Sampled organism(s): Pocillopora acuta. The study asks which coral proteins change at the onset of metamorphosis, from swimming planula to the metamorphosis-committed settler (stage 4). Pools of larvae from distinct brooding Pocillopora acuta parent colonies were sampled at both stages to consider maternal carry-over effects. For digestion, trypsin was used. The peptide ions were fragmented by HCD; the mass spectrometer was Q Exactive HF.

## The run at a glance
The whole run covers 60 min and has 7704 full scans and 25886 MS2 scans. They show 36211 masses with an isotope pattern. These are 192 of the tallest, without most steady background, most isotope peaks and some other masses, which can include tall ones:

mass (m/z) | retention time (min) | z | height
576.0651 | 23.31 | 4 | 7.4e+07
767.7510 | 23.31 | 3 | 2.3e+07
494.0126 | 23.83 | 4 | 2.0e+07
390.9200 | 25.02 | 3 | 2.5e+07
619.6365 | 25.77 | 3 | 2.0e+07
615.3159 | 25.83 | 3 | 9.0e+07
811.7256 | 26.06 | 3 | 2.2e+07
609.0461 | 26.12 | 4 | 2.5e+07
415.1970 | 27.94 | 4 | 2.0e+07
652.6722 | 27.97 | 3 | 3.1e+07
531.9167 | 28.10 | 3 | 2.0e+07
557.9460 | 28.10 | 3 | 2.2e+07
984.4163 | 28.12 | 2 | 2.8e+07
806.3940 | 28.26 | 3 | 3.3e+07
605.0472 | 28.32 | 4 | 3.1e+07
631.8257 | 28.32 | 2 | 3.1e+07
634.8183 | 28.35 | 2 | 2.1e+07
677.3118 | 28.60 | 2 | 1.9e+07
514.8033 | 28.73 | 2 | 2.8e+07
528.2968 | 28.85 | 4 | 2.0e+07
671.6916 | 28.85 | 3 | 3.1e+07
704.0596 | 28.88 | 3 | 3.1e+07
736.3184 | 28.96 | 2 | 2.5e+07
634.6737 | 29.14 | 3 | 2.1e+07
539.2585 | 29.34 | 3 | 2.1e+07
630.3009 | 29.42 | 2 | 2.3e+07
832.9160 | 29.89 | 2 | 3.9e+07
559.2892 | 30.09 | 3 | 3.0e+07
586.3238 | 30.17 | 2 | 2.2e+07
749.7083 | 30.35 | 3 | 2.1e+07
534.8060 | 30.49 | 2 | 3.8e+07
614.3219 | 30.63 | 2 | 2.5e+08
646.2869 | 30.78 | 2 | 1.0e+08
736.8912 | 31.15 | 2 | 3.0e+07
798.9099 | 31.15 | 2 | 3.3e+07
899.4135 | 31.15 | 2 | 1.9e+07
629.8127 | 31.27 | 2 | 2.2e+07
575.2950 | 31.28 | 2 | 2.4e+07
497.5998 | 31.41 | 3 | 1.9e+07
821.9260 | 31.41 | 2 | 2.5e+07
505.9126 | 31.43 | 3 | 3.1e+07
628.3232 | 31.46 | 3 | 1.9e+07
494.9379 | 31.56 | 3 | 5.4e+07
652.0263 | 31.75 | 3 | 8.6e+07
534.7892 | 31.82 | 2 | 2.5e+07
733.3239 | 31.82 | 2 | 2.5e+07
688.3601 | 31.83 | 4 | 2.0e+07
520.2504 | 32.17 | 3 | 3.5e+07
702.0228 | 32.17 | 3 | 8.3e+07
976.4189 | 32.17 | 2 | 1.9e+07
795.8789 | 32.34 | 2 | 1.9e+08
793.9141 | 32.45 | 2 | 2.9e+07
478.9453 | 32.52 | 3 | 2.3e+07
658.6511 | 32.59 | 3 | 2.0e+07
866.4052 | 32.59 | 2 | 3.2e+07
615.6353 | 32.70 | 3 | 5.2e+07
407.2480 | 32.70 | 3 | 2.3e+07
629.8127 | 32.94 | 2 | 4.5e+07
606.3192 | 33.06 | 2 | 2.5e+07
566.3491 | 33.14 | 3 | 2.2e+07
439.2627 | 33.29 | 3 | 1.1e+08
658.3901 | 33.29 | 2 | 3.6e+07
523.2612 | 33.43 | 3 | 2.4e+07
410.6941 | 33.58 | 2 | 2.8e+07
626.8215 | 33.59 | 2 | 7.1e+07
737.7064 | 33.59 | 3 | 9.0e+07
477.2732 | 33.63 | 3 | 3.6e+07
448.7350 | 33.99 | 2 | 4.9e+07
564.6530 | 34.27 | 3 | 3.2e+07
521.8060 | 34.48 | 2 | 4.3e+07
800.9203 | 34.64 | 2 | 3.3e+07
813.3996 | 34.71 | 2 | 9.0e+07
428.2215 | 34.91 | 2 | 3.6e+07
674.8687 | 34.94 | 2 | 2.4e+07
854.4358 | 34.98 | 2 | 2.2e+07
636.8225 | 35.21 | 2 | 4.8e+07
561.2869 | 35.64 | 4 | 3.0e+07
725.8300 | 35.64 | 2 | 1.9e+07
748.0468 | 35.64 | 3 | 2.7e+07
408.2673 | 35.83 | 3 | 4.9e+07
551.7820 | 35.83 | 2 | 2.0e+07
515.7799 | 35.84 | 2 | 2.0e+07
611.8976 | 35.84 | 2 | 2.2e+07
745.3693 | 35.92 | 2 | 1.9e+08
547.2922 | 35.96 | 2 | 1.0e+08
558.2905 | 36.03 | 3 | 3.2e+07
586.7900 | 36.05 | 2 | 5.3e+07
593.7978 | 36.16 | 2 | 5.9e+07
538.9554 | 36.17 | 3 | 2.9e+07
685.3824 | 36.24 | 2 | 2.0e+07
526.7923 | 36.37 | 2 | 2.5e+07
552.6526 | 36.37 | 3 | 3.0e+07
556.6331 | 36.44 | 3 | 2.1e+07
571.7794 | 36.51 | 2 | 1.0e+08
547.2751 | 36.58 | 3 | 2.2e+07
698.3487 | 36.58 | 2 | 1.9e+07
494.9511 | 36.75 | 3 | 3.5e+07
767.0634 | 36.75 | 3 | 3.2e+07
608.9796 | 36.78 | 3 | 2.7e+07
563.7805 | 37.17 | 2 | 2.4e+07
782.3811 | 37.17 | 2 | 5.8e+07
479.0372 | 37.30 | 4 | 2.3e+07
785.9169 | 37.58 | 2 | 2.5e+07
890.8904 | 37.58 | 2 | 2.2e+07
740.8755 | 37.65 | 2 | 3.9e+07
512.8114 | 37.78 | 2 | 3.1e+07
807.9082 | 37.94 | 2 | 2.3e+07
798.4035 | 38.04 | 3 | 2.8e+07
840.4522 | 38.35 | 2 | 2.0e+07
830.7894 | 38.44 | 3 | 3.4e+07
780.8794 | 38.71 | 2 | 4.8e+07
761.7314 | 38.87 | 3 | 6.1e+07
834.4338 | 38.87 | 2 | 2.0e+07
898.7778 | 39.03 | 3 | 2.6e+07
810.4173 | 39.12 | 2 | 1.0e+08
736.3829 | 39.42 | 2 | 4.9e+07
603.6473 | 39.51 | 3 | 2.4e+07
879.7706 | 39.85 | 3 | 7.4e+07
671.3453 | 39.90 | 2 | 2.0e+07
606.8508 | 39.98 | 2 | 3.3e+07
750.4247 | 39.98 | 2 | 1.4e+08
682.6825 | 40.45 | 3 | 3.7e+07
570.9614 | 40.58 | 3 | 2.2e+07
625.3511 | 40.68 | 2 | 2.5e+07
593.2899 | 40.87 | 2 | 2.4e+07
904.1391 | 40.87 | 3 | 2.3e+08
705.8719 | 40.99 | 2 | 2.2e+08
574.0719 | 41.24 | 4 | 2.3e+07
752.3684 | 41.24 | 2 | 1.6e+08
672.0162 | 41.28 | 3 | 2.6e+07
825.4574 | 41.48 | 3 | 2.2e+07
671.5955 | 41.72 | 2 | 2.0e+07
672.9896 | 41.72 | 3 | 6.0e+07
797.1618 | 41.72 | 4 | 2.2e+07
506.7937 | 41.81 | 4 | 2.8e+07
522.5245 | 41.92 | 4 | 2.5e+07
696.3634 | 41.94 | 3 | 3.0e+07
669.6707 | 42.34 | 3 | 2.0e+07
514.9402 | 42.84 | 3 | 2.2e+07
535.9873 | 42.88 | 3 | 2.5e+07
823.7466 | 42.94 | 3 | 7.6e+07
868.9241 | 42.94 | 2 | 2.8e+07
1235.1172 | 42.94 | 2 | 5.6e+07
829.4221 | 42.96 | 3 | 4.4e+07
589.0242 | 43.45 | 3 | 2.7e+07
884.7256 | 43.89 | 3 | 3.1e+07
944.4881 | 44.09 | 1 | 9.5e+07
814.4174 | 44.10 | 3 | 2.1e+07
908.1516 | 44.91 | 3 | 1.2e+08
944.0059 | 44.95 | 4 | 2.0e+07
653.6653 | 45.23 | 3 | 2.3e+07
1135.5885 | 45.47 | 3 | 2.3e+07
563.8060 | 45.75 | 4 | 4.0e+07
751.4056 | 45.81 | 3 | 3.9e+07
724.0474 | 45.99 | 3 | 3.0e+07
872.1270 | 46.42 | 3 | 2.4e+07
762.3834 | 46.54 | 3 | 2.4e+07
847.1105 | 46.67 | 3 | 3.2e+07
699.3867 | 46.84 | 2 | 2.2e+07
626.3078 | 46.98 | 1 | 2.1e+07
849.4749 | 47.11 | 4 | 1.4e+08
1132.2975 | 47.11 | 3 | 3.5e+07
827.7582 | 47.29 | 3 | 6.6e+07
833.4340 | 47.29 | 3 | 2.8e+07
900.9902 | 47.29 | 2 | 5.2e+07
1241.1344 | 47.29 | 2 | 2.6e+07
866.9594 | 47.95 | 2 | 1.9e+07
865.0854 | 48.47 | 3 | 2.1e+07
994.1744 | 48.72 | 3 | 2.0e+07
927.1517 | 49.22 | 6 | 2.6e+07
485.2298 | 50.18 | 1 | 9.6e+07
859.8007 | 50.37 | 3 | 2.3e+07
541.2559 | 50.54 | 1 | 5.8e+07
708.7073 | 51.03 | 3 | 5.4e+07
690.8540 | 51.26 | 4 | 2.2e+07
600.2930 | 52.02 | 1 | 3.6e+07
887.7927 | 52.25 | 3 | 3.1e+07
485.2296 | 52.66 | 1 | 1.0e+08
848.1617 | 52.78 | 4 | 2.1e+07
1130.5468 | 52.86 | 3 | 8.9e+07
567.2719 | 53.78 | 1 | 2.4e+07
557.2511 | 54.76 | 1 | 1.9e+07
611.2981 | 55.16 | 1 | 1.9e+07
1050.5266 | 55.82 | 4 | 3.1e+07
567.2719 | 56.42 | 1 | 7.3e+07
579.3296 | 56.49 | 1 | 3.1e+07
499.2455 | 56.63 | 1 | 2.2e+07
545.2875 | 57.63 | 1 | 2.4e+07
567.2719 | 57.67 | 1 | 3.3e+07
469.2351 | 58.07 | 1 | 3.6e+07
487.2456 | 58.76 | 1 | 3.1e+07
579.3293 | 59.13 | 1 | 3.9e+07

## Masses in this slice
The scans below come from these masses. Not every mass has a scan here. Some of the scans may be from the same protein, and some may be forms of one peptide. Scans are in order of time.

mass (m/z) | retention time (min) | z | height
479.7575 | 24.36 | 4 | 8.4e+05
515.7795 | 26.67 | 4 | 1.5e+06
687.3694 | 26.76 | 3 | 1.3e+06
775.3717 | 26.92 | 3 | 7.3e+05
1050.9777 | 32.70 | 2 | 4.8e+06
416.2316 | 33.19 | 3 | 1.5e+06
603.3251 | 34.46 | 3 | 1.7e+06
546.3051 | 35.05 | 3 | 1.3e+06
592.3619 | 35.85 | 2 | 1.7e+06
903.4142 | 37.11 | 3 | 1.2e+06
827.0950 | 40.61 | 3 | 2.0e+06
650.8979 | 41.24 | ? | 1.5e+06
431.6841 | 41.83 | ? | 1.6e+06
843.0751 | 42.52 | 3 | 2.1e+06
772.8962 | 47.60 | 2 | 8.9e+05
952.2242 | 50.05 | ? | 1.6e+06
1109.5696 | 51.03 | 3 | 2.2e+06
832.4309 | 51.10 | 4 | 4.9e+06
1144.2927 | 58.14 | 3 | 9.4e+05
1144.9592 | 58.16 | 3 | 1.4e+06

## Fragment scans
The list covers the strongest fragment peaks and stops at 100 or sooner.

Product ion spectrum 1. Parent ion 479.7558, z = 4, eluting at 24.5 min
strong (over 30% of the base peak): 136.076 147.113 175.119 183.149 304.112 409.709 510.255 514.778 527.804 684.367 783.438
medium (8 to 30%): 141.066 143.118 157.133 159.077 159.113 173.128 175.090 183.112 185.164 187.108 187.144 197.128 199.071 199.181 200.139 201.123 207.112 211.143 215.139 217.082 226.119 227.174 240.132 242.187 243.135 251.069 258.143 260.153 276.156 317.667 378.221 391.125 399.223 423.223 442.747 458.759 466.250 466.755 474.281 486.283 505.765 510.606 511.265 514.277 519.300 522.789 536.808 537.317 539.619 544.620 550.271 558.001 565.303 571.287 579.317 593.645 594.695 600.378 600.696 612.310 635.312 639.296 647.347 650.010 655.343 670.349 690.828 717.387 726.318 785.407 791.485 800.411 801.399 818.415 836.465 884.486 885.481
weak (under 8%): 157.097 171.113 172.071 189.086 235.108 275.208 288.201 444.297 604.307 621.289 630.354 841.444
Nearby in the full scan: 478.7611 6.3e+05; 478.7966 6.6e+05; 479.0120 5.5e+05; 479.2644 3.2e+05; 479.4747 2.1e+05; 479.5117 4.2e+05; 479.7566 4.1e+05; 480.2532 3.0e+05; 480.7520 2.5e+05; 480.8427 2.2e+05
Suggested sequence: LLEKGIHPTTVSESFEK selected as M+1 (90%)
From: T-complex protein 1 subunit delta (pdam_00013440, A0A3M6TEX1, Pocillopora damicornis)
Peak identities: 147.11 = y1, 199.18 = a2, 227.17 = b2, 258.14 = y2-H2O, 276.16 = y2, 423.22 = y3, 486.28 = b9-H2O++, 510.26 = y4, 536.81 = b10-H2O++, 621.29 = y5-H2O, 630.35 = b12-NH3++, 639.30 = y5, 726.32 = y6, 791.49 = b7

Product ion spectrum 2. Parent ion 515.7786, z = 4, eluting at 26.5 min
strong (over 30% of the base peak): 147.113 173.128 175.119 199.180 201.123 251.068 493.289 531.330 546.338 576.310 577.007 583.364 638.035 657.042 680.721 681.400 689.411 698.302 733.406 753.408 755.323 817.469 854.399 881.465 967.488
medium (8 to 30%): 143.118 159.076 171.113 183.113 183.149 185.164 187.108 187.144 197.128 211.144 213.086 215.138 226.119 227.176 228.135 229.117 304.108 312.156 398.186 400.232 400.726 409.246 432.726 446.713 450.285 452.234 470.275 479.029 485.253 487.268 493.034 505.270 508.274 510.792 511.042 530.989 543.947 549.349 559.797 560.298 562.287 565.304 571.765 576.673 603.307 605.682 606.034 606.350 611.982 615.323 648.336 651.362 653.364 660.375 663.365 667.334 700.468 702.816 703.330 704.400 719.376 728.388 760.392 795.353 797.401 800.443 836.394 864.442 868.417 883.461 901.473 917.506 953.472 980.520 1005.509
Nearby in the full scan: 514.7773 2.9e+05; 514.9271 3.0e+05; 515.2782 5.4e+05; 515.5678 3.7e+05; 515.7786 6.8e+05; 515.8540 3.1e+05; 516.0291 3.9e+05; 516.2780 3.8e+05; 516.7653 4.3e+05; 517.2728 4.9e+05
Suggested sequence: ILGSGLHSSEVVQGM(+15.99)VFKR (99%)
From: T-complex protein 1 subunit theta (pdam_00003977, A0A3M6TE72, Pocillopora damicornis)
Peak identities: 175.12 = y1, 199.18 = a2, 227.18 = b2, 432.73 = y7-NH3++, 450.29 = y3, 549.35 = y4, 611.98 = y17+++, 648.34 = y11++, 660.38 = b7-H2O, 689.41 = y6-CH4SO, 728.39 = y13-CH4SO++, 753.41 = y6, 760.39 = y13++, 797.40 = b16-NH3++, 817.47 = y7-CH4SO, 864.44 = y7-NH3, 881.47 = y7, 980.52 = y8

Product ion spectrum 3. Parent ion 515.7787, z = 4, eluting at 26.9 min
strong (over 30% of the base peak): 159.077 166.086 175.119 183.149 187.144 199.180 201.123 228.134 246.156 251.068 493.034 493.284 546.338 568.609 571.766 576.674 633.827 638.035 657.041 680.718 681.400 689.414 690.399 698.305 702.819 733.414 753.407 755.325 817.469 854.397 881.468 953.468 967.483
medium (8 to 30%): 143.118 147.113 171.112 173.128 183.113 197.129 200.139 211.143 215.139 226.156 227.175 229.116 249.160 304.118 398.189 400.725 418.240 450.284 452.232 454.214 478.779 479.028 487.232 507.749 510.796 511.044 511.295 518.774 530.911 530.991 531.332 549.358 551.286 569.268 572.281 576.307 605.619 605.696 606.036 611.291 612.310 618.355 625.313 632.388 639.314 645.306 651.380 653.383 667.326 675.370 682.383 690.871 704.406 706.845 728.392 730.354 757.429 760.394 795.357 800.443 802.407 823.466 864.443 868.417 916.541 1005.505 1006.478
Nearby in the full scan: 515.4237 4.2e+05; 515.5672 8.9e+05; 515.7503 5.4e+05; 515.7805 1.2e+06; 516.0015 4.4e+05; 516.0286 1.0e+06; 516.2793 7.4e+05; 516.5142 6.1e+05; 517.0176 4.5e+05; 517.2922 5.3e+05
Same precursor as scan 2 and at about the same time. Shared peaks include scan 2's b2, y1, y3, y4, y6, y7 and y13++.
Suggested sequence: ILGSGLHSSEVVQGM(+15.99)VFKR (90%)
From: T-complex protein 1 subunit theta (pdam_00003977, A0A3M6TE72, Pocillopora damicornis)
Peak identities: 175.12 = y1, 199.18 = a2, 227.18 = b2, 450.28 = y3, 549.36 = y4, 632.39 = y5-CH4SO, 689.41 = y6-CH4SO, 728.39 = y13-CH4SO++, 753.41 = y6, 760.39 = y13++, 817.47 = y7-CH4SO, 864.44 = y7-NH3, 881.47 = y7, 916.54 = y8-CH4SO

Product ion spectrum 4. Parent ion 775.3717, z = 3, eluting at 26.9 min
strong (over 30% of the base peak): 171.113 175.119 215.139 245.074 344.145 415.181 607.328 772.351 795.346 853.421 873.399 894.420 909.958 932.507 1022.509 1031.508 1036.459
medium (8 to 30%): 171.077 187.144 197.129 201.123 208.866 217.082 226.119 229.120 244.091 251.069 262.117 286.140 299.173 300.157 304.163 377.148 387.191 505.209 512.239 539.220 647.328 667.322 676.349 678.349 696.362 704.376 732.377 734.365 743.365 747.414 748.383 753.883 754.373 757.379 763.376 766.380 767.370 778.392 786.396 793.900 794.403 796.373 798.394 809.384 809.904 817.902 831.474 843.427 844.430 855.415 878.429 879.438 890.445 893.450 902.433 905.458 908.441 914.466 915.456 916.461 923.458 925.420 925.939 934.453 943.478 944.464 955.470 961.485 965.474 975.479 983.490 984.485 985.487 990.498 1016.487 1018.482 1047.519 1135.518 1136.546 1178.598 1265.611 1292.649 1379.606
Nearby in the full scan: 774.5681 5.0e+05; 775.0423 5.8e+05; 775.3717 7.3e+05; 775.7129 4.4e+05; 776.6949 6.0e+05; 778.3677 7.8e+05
Suggested sequence: FNDQLAQDVNGVKVTSSESER selected as M+1 (85%); else something unlisted (15%)
From: Uncharacterized protein (PMEA_00020215, A0AAU9XAM2, Pocillopora meandrina)
Peak identities: 175.12 = y1, 262.12 = b2, 304.16 = y2, 377.15 = b3, 505.21 = b4, 696.36 = y13++, 753.88 = y14++, 795.35 = y7, 809.38 = y15-NH3++, 817.90 = y15++, 844.43 = y16-H2O++, 853.42 = y16++, 893.45 = b17-H2O++, 894.42 = y8, 902.43 = b17++, 909.96 = y17++, 965.47 = y18-NH3++, 1022.51 = y9, 1031.51 = y19++, 1178.60 = y11, 1292.65 = y12

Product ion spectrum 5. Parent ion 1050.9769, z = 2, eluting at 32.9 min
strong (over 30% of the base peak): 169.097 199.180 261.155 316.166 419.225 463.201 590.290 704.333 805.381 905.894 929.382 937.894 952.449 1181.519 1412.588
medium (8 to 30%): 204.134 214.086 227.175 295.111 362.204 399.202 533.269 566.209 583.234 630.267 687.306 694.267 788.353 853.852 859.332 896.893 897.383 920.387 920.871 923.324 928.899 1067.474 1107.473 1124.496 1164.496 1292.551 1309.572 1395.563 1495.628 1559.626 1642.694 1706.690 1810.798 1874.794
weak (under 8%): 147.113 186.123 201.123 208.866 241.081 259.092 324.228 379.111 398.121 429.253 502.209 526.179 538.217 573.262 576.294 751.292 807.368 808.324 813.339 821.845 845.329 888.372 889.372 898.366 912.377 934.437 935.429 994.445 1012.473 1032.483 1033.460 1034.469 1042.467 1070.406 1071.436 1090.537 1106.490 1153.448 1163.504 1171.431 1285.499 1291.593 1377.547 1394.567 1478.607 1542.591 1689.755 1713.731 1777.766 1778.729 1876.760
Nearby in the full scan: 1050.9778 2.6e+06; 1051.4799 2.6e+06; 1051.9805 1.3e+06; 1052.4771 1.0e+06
Suggested sequence: IIPSFMCQGGDFTNGNGTGGK (40%); else something unlisted (60%)
Peak identities: 147.11 = y1, 186.12 = y2-H2O, 199.18 = a2, 204.13 = y2, 227.18 = b2, 261.16 = y3, 324.23 = b3, 362.20 = y4, 419.23 = y5, 463.20 = internal PSFM, 533.27 = y6, 566.21 = internal PSFMC, 573.26 = y7-NH3, 590.29 = y7, 687.31 = y8-NH3, 694.27 = internal PSFMCQ, 704.33 = y8, 788.35 = y9-NH3, 805.38 = y9, 889.37 = y18++, 929.38 = y19-NH3++, 934.44 = y10-H2O, 935.43 = y10-NH3, 937.89 = y19++, 952.45 = y10, 994.45 = y20++, 1042.47 = prec-NH3++, 1067.47 = y11, 1106.49 = y12-H2O, 1107.47 = y12-NH3, 1124.50 = y12, 1163.50 = y13-H2O, 1164.50 = y13-NH3, 1181.52 = y13, 1292.55 = y14-NH3, 1309.57 = y14, 1394.57 = y15-H2O, 1395.56 = y15-NH3, 1412.59 = y15, 1874.79 = y19

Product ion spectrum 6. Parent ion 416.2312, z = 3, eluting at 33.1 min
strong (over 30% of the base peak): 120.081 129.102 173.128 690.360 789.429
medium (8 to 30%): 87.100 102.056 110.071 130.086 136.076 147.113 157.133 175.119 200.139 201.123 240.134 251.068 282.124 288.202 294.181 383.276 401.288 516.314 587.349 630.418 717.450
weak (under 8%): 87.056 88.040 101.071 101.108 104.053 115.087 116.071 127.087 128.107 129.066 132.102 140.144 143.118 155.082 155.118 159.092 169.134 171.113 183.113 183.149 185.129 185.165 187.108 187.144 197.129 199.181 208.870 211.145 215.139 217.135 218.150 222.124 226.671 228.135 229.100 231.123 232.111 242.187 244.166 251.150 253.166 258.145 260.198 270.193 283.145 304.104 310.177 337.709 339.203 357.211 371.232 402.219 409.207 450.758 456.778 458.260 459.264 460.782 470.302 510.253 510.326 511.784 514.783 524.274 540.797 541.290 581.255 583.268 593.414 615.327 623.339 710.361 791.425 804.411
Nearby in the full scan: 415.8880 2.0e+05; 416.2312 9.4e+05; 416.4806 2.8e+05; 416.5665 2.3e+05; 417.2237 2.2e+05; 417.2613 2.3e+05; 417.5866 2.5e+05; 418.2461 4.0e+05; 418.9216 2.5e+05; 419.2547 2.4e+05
Suggested sequence: SLEKVCADLIR (90%)
From: Small ribosomal subunit protein uS10 (PMEA_00025312, A0AAU9XKU8, Pocillopora meandrina)
Peak identities: 88.04 = Imm-D, 101.11 = Imm-K, 102.06 = Imm-E, 173.13 = a2, 175.12 = y1, 183.11 = b2-H2O, 201.12 = b2, 270.19 = y2-H2O, 288.20 = y2, 294.18 = y5++, 339.20 = internal EKV-H2O, 357.21 = internal EKV, 383.28 = y3-H2O, 401.29 = y3, 402.22 = internal KVCA, 450.76 = y8-NH3++, 458.26 = b4, 459.26 = y8++, 514.78 = y9-H2O++, 516.31 = y4, 587.35 = y5, 690.36 = y6, 789.43 = y7

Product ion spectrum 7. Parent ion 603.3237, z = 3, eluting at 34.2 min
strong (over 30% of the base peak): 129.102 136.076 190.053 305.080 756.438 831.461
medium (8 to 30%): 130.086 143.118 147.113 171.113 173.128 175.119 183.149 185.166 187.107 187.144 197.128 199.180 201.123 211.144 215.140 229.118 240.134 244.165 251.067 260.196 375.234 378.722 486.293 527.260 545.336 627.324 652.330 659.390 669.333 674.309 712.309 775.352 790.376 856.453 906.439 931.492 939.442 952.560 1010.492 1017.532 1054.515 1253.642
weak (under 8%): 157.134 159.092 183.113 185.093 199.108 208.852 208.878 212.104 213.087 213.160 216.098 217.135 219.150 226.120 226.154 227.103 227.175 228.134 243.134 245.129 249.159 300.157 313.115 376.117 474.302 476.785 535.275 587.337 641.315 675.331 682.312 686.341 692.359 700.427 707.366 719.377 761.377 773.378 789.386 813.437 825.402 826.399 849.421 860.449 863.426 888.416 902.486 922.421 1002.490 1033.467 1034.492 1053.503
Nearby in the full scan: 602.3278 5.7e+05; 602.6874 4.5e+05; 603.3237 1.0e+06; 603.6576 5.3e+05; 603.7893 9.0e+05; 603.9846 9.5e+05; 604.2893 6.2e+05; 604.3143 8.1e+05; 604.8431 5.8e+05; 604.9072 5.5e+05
Suggested sequence: (+42.01)-AEKPEDLNLPNAVISR (90%)
From: DNA polymerase epsilon subunit 3 (PMEA_00020270, A0AAU9XB90, Pocillopora meandrina)
Peak identities: 175.12 = y1, 245.13 = y2-NH3, 375.23 = y3, 378.72 = y7++, 474.30 = y4, 545.34 = y5, 659.39 = y6, 712.31 = b6, 719.38 = y13++, 756.44 = y7, 825.40 = b7, 922.42 = b8-NH3, 939.44 = b8

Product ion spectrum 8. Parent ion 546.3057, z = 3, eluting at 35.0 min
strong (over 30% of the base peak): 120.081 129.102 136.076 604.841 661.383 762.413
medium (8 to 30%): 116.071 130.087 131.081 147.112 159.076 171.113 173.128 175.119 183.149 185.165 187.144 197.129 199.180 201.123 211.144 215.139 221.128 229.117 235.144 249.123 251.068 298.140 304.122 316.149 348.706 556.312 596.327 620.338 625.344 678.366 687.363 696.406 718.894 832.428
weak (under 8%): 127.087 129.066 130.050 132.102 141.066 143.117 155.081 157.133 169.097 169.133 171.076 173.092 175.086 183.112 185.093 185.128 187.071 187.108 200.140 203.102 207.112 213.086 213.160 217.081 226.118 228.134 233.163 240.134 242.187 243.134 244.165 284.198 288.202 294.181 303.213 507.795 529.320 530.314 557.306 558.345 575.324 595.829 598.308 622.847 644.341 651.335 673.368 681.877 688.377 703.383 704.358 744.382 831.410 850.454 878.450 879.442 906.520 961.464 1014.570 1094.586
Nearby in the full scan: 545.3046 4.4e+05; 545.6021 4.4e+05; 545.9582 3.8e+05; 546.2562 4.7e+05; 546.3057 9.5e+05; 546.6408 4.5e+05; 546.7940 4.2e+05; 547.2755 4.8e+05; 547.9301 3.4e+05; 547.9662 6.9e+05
Suggested sequence: ISDLPPVIEDINRR (99%)
From: Phosphonoacetaldehyde hydrolase (pdam_00006438, A0A3M6UY30, Pocillopora damicornis)
Peak identities: 173.13 = a2, 175.12 = y1, 183.11 = b2-H2O, 201.12 = b2, 294.18 = internal PPV, 298.14 = b3-H2O, 316.15 = b3, 507.80 = y8++, 556.31 = y9++, 558.35 = y4, 595.83 = y10-H2O++, 596.33 = y10-NH3++, 604.84 = y10++, 651.34 = internal PPVIED, 661.38 = y11++, 673.37 = y5, 718.89 = y12++, 762.41 = y13++, 1014.57 = y8, 1094.59 = y9-NH3

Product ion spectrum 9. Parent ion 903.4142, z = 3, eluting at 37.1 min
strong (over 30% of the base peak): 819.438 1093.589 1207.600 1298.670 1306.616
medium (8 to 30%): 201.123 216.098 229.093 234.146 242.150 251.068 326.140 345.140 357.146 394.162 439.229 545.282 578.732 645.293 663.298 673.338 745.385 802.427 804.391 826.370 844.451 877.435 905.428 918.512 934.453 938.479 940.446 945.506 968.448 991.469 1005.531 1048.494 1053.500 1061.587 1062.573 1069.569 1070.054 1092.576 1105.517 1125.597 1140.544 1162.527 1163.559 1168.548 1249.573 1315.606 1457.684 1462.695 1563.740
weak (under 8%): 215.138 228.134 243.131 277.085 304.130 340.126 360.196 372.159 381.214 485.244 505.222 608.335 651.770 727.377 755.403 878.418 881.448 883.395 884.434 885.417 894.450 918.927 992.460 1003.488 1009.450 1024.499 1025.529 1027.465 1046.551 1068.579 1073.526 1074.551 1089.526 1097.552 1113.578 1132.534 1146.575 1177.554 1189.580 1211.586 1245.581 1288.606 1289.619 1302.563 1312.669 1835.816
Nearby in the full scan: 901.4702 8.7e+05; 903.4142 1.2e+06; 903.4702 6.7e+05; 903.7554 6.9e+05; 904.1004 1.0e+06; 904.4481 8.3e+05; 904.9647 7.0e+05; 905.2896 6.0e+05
Suggested sequence: NNQACEIVASNTFFDDPTCKNTFK selected as M+1 (45%); else NNQACEIVASN[+0.9840]TFFDDPTCKNTFK (45%)
From: SUEL-type lectin domain-containing protein (pdam_00018895, A0A3M6UBL7, Pocillopora damicornis)
Peak identities (top candidate): 229.09 = b2, 340.13 = b3-NH3, 357.15 = b3, 938.48 = y8, 1024.50 = y18++, 1053.50 = y9, 1168.55 = y10, 1315.61 = y11, 1462.70 = y12, 1563.74 = y13, 1835.82 = y16

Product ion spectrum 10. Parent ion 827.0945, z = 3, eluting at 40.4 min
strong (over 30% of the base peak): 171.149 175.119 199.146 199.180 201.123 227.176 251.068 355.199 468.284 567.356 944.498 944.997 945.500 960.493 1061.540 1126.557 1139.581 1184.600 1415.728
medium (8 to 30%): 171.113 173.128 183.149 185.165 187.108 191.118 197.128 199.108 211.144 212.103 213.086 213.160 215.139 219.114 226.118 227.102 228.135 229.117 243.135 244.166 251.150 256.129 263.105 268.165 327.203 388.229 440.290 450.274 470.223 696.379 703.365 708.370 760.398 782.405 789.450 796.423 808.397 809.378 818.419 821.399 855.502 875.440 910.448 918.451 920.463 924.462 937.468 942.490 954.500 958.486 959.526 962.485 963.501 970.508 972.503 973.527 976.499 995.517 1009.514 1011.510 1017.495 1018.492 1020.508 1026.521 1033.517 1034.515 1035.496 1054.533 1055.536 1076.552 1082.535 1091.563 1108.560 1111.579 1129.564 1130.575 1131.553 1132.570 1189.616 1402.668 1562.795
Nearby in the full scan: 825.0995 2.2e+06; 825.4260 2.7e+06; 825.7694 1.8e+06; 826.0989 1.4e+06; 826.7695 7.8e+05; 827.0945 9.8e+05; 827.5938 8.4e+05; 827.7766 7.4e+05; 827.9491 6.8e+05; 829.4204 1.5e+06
Suggested sequence: IITEACVSVFPEKTPFNVDNVR selected as M+1 (90%)
From: T-complex protein 1 subunit theta (pdam_00003977, A0A3M6TE72, Pocillopora damicornis)
Peak identities: 175.12 = y1, 199.18 = a2, 227.18 = b2, 388.23 = y3, 708.37 = y12++, 942.49 = y8-H2O, 960.49 = y8, 1011.51 = y18++, 1061.54 = y9, 1126.56 = y20++, 1415.73 = y12, 1562.80 = y13

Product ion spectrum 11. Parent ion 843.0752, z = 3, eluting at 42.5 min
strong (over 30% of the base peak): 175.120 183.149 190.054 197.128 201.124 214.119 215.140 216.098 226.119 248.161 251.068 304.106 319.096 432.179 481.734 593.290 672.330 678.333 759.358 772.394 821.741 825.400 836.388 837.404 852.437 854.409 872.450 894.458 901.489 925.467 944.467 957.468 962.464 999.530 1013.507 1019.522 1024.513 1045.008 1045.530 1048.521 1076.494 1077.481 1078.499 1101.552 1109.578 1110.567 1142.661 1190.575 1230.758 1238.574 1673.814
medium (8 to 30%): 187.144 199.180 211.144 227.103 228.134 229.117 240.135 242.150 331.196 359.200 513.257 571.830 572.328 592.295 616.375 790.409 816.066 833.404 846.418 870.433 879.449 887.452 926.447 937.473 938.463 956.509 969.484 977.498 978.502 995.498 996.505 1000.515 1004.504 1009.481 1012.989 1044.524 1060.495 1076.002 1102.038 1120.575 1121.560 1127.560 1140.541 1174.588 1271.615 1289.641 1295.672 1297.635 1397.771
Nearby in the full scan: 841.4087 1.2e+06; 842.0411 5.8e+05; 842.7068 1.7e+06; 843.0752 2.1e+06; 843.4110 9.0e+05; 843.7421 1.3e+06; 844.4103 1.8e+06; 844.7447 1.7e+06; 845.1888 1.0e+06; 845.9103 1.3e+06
Suggested sequence: (+42.01)-M(+15.99)ELAHTLPASEVLDHFSVDETK (99%)
From: Small ribosomal subunit protein uS10 (PMEA_00025312, A0AAU9XKU8, Pocillopora meandrina)
Peak identities: 190.05 = b1, 248.16 = y2, 319.10 = b2, 432.18 = b3, 481.73 = y8++, 678.33 = y6, 790.41 = b7-CH4SO, 821.74 = prec-CH4SO+++, 825.40 = y7, 837.40 = y15++, 854.41 = b7, 944.47 = y17++, 962.46 = y8, 1009.48 = b18-H2O++, 1045.53 = b10-CH4SO, 1048.52 = y19++, 1076.00 = b19++, 1077.48 = y9, 1140.54 = b20++, 1190.58 = y10, 1238.57 = b11, 1271.62 = y11-H2O, 1289.64 = y11, 1673.81 = y15

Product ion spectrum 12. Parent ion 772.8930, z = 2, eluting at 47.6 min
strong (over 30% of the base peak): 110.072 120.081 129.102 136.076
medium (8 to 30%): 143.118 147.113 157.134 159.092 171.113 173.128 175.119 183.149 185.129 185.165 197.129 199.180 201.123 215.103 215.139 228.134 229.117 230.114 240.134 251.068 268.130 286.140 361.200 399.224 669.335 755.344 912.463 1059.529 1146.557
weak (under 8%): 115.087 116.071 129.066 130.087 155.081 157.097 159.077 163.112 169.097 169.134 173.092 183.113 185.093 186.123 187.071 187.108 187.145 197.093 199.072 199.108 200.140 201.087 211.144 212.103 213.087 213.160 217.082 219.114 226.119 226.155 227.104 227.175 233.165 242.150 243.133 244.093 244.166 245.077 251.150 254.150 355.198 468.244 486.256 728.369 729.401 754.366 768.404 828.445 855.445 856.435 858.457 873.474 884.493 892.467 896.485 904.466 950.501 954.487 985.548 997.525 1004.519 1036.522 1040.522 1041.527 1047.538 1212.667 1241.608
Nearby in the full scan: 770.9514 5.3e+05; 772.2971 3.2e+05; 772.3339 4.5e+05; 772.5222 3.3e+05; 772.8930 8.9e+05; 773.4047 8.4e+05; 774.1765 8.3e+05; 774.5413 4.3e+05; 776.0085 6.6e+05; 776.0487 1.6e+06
Suggested sequence: (+42.01)-ATALSFGSVPSFYR (99%)
From: PX domain-containing protein (pdam_00010065, A0A3M6TT45, Pocillopora damicornis)
Peak identities: 120.08 = Imm-F, 136.08 = Imm-Y, 175.12 = y1, 187.11 = a2, 197.09 = b2-H2O, 215.10 = b2, 268.13 = b3-H2O, 286.14 = b3, 399.22 = b4, 468.24 = b5-H2O, 486.26 = b5, 669.34 = y5, 768.40 = y6, 912.46 = y8, 1059.53 = y9, 1146.56 = y10

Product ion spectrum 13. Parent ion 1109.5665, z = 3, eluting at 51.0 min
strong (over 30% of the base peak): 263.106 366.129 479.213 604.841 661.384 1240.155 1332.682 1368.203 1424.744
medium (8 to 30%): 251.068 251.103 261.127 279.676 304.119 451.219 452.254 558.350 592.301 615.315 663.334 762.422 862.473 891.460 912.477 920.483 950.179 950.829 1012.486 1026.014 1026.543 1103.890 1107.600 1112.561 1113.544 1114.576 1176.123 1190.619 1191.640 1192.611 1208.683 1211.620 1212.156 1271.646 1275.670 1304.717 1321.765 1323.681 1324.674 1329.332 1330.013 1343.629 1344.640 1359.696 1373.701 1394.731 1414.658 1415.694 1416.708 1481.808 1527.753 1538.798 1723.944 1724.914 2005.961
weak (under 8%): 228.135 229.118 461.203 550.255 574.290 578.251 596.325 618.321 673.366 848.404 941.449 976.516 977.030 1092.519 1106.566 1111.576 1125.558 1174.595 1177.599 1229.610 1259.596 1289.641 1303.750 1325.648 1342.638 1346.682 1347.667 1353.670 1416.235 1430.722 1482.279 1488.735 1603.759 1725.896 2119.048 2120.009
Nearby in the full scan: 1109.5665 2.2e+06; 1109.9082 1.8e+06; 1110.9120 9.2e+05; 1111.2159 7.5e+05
Relative to scan 8, this peptide measures about 1689.78 Da heavier. Shared peaks include scan 8's y4, y5, y10++, y11++ and y13++. Moved by the same mass: that scan's b3 to 2005.96 (b19 here).
Suggested sequence: SYDILANAGAHYVIDSISDLPPVIEDINRR (90%)
From: Phosphonoacetaldehyde hydrolase (pdam_00006438, A0A3M6UY30, Pocillopora damicornis)
Peak identities: 228.14 = internal IN, 229.12 = internal DI, 251.10 = b2, 279.68 = y4++, 366.13 = b3, 451.22 = a4, 461.20 = b4-H2O, 479.21 = b4, 558.35 = y4, 574.29 = b5-H2O, 592.30 = b5, 596.33 = y10-NH3++, 604.84 = y10++, 661.38 = y11++, 663.33 = b6, 673.37 = y5, 762.42 = y13++, 848.40 = b8, 862.47 = y15++, 976.52 = y17++, 1103.89 = prec-NH3+++, 1107.60 = y19++, 1113.54 = b11, 1176.12 = y20++, 1191.64 = y10-NH3, 1208.68 = y10, 1211.62 = y21++, 1240.16 = y22++, 1275.67 = y23++, 1303.75 = y11-H2O, 1304.72 = y11-NH3, 1321.77 = y11, 1323.68 = y24-H2O++, 1332.68 = y24++, 1359.70 = y25-NH3++, 1368.20 = y25++, 1416.24 = y26-NH3++, 1424.74 = y26++, 1488.74 = b14, 1538.80 = y28++, 1603.76 = b15, 1723.94 = y15, 2005.96 = b19, 2119.05 = b20

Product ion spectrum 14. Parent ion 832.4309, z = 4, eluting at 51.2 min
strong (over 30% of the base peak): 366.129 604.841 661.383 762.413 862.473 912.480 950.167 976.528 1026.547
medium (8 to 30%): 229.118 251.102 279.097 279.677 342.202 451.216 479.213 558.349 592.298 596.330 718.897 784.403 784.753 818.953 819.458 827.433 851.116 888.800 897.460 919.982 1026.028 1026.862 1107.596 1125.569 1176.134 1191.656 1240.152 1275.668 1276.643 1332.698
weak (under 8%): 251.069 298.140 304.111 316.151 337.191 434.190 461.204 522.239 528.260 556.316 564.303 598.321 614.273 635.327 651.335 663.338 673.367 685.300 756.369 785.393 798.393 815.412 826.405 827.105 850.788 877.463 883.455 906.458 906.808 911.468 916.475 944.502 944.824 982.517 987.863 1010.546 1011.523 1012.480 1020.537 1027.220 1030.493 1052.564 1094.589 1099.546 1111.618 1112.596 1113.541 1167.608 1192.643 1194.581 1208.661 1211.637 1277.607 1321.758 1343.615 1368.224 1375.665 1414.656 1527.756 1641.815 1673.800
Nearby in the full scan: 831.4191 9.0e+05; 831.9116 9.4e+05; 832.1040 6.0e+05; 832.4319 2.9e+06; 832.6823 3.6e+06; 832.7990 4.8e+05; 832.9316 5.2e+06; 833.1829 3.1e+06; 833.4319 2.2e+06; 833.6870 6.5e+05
The same neutral mass as scan 13, in a different charge state and at about the same time. Shared peaks include scan 13's y17++, y19++, y20++, y21++, y22++, y23++, y24++ and y25++.
Suggested sequence: SYDILANAGAHYVIDSISDLPPVIEDINRR (99%)
From: Phosphonoacetaldehyde hydrolase (pdam_00006438, A0A3M6UY30, Pocillopora damicornis)
Peak identities: 229.12 = internal DI, 251.10 = b2, 279.10 = internal YD, 279.68 = y4++, 298.14 = internal IDS-H2O, 316.15 = internal IDS, 337.19 = y5++, 342.20 = internal DIL, 366.13 = b3, 451.22 = a4, 461.20 = b4-H2O, 479.21 = b4, 556.32 = y9++, 558.35 = y4, 564.30 = a5, 592.30 = b5, 596.33 = y10-NH3++, 604.84 = y10++, 651.34 = internal PPVIED, 661.38 = y11++, 663.34 = b6, 673.37 = y5, 718.90 = y12++, 762.41 = y13++, 785.39 = y6-NH3, 818.95 = y14++, 819.46 = y14++ M+1, 827.11 = y22+++, 827.43 = y22+++ M+1, 850.79 = y23+++, 851.12 = y23+++ M+1, 862.47 = y15++, 888.80 = y24+++, 911.47 = y16-NH3++, 912.48 = y25+++, 919.98 = y16++, 950.17 = y26+++, 976.53 = y17++, 987.86 = y27+++, 1094.59 = y9-NH3, 1099.55 = b21-H2O++, 1107.60 = y19++, 1111.62 = y9, 1113.54 = b11, 1167.61 = y20-NH3++, 1176.13 = y20++, 1191.66 = y10-NH3, 1208.66 = y10, 1211.64 = y21++, 1240.15 = y22++, 1275.67 = y23++, 1321.76 = y11, 1332.70 = y24++, 1368.22 = y25++, 1375.67 = b13, 1673.80 = b16-NH3

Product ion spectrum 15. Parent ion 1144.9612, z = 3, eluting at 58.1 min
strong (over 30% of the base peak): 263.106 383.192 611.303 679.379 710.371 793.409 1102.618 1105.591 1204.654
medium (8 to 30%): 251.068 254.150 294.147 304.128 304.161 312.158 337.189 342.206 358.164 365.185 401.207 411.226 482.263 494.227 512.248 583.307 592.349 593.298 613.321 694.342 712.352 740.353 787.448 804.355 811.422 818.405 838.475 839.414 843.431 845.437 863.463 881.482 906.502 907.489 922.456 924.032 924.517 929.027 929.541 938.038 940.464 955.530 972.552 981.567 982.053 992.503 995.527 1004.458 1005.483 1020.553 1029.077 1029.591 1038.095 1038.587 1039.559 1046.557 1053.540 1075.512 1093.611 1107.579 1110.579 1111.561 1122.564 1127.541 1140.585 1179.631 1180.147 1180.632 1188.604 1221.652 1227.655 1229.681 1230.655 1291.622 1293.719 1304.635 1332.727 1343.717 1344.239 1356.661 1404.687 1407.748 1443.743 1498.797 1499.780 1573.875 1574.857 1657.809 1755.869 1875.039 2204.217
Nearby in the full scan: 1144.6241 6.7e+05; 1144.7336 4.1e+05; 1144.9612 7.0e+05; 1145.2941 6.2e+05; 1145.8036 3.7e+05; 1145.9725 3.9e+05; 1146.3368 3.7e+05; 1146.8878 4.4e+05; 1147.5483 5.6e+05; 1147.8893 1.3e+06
Suggested sequence: LIDLHSPSEIVKQITSISIEPGVEVEVTIADV selected as M+2 (99%)
From: a variant or close relative of Small ribosomal subunit protein uS10 (PMEA_00025312, A0AAU9XKU8, Pocillopora meandrina)
Peak identities: 254.15 = internal PGV, 342.21 = b3, 358.16 = internal EVE, 383.19 = internal EPGV, 401.21 = internal TIAD, 482.26 = internal PGVEV, 592.35 = b5, 611.30 = internal PGVEVE, 679.38 = b6, 787.45 = b14++, 845.44 = b8-H2O, 863.46 = b8, 881.48 = b16++, 929.03 = b17-H2O++, 938.04 = b17++, 972.55 = b18-H2O++, 981.57 = b18++, 992.50 = b9, 1029.08 = b19-H2O++, 1029.59 = b19-NH3++, 1038.10 = b19++, 1093.61 = b20-H2O++, 1102.62 = b20++, 1105.59 = b10, 1179.63 = b22++, 1204.65 = b11, 1227.66 = y12, 1293.72 = b24++, 1332.73 = b12, 1407.75 = b26++, 1498.80 = b28-H2O++, 1573.88 = b14, 1875.04 = b17, 2204.22 = b20

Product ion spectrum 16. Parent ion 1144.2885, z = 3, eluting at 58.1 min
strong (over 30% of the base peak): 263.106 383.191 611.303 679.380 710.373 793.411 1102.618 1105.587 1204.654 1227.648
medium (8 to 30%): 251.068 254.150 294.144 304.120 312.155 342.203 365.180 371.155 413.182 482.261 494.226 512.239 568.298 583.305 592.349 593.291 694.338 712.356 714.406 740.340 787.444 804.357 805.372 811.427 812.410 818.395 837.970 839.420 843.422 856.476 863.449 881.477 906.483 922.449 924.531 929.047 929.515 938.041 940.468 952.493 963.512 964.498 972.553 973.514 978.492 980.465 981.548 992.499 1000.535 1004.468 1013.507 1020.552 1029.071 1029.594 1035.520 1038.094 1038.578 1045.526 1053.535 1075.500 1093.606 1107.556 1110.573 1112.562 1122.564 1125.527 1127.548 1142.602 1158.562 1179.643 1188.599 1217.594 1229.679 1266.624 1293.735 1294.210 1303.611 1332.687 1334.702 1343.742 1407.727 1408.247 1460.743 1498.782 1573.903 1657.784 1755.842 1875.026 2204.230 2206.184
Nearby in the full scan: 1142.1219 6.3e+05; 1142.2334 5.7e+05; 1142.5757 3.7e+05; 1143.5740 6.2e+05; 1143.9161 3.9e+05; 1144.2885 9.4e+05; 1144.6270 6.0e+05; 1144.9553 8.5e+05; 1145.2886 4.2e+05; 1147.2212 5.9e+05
Suggested sequence: LIDLHSPSEIVKQITSISIEPGVEVEVTIADV (90%)
From: a variant or close relative of Small ribosomal subunit protein uS10 (PMEA_00025312, A0AAU9XKU8, Pocillopora meandrina)
Peak identities: 254.15 = internal PGV, 342.20 = b3, 383.19 = internal EPGV, 482.26 = internal PGVEV, 592.35 = b5, 611.30 = internal PGVEVE, 679.38 = b6, 787.44 = b14++, 837.97 = b15++, 863.45 = b8, 881.48 = b16++, 929.52 = b17-NH3++, 938.04 = b17++, 972.55 = b18-H2O++, 981.55 = b18++, 992.50 = b9, 1029.07 = b19-H2O++, 1029.59 = b19-NH3++, 1038.09 = b19++, 1093.61 = b20-H2O++, 1102.62 = b20++, 1105.59 = b10, 1112.56 = y11-H2O, 1179.64 = b22++, 1204.65 = b11, 1227.65 = y12, 1334.70 = b25-NH3++, 1573.90 = b14, 1875.03 = b17, 2204.23 = b20

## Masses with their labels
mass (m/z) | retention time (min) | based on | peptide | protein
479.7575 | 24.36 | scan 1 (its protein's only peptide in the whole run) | LLEKGIHPTTVSESFEK selected as M+1 | T-complex protein 1 subunit delta (A0A3M6TEX1) (rests on one peptide)
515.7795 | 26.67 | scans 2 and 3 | ILGSGLHSSEVVQGM(+15.99)VFKR | T-complex protein 1 subunit theta (A0A3M6TE72)
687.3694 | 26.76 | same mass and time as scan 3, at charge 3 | ILGSGLHSSEVVQGM(+15.99)VFKR | T-complex protein 1 subunit theta (A0A3M6TE72)
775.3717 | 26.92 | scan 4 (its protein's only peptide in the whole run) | FNDQLAQDVNGVKVTSSESER selected as M+1 | Uncharacterized protein (A0AAU9XAM2) (rests on one peptide)
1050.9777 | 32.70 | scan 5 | IIPSFMCQGGDFTNGNGTGGK (only a guess) | -
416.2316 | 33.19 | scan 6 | SLEKVCADLIR | Small ribosomal subunit protein uS10 (A0AAU9XKU8)
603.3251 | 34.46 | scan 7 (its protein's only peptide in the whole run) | (+42.01)-AEKPEDLNLPNAVISR | DNA polymerase epsilon subunit 3 (A0AAU9XB90) (rests on one peptide)
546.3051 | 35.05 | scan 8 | ISDLPPVIEDINRR | Phosphonoacetaldehyde hydrolase (A0A3M6UY30)
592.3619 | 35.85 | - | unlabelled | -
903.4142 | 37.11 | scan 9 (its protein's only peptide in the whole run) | NNQACEIVASNTFFDDPTCKNTFK selected as M+1 (uncertain) | SUEL-type lectin domain-containing protein (A0A3M6UBL7) (rests on one peptide)
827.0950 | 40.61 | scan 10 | IITEACVSVFPEKTPFNVDNVR selected as M+1 | T-complex protein 1 subunit theta (A0A3M6TE72)
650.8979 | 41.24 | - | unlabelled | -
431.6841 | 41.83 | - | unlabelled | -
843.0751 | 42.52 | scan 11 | (+42.01)-M(+15.99)ELAHTLPASEVLDHFSVDETK | Small ribosomal subunit protein uS10 (A0AAU9XKU8)
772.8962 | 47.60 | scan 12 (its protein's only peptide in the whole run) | (+42.01)-ATALSFGSVPSFYR | PX domain-containing protein (A0A3M6TT45) (rests on one peptide)
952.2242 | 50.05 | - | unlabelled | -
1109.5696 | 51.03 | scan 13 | SYDILANAGAHYVIDSISDLPPVIEDINRR | Phosphonoacetaldehyde hydrolase (A0A3M6UY30)
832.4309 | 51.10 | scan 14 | SYDILANAGAHYVIDSISDLPPVIEDINRR | Phosphonoacetaldehyde hydrolase (A0A3M6UY30)
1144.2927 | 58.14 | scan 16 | LIDLHSPSEIVKQITSISIEPGVEVEVTIADV | a variant or close relative of Small ribosomal subunit protein uS10 (A0AAU9XKU8)
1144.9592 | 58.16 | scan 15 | LIDLHSPSEIVKQITSISIEPGVEVEVTIADV selected as M+2 | a variant or close relative of Small ribosomal subunit protein uS10 (A0AAU9XKU8)

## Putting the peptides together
- Scans 2, 3 and 10: 2 peptides of T-complex protein 1 subunit theta (pdam_00003977, A0A3M6TE72, Pocillopora damicornis). These scans cover residues 181-202 and 206-224 of its 543 residues.
- Scans 6, 11, 15 and 16: 3 peptides of Small ribosomal subunit protein uS10 (PMEA_00025312, A0AAU9XKU8, Pocillopora meandrina) or of its close relatives.
- Scans 8, 13 and 14: 2 peptides of Phosphonoacetaldehyde hydrolase (pdam_00006438, A0A3M6UY30, Pocillopora damicornis). These scans cover residues 296-325 of its 332 residues.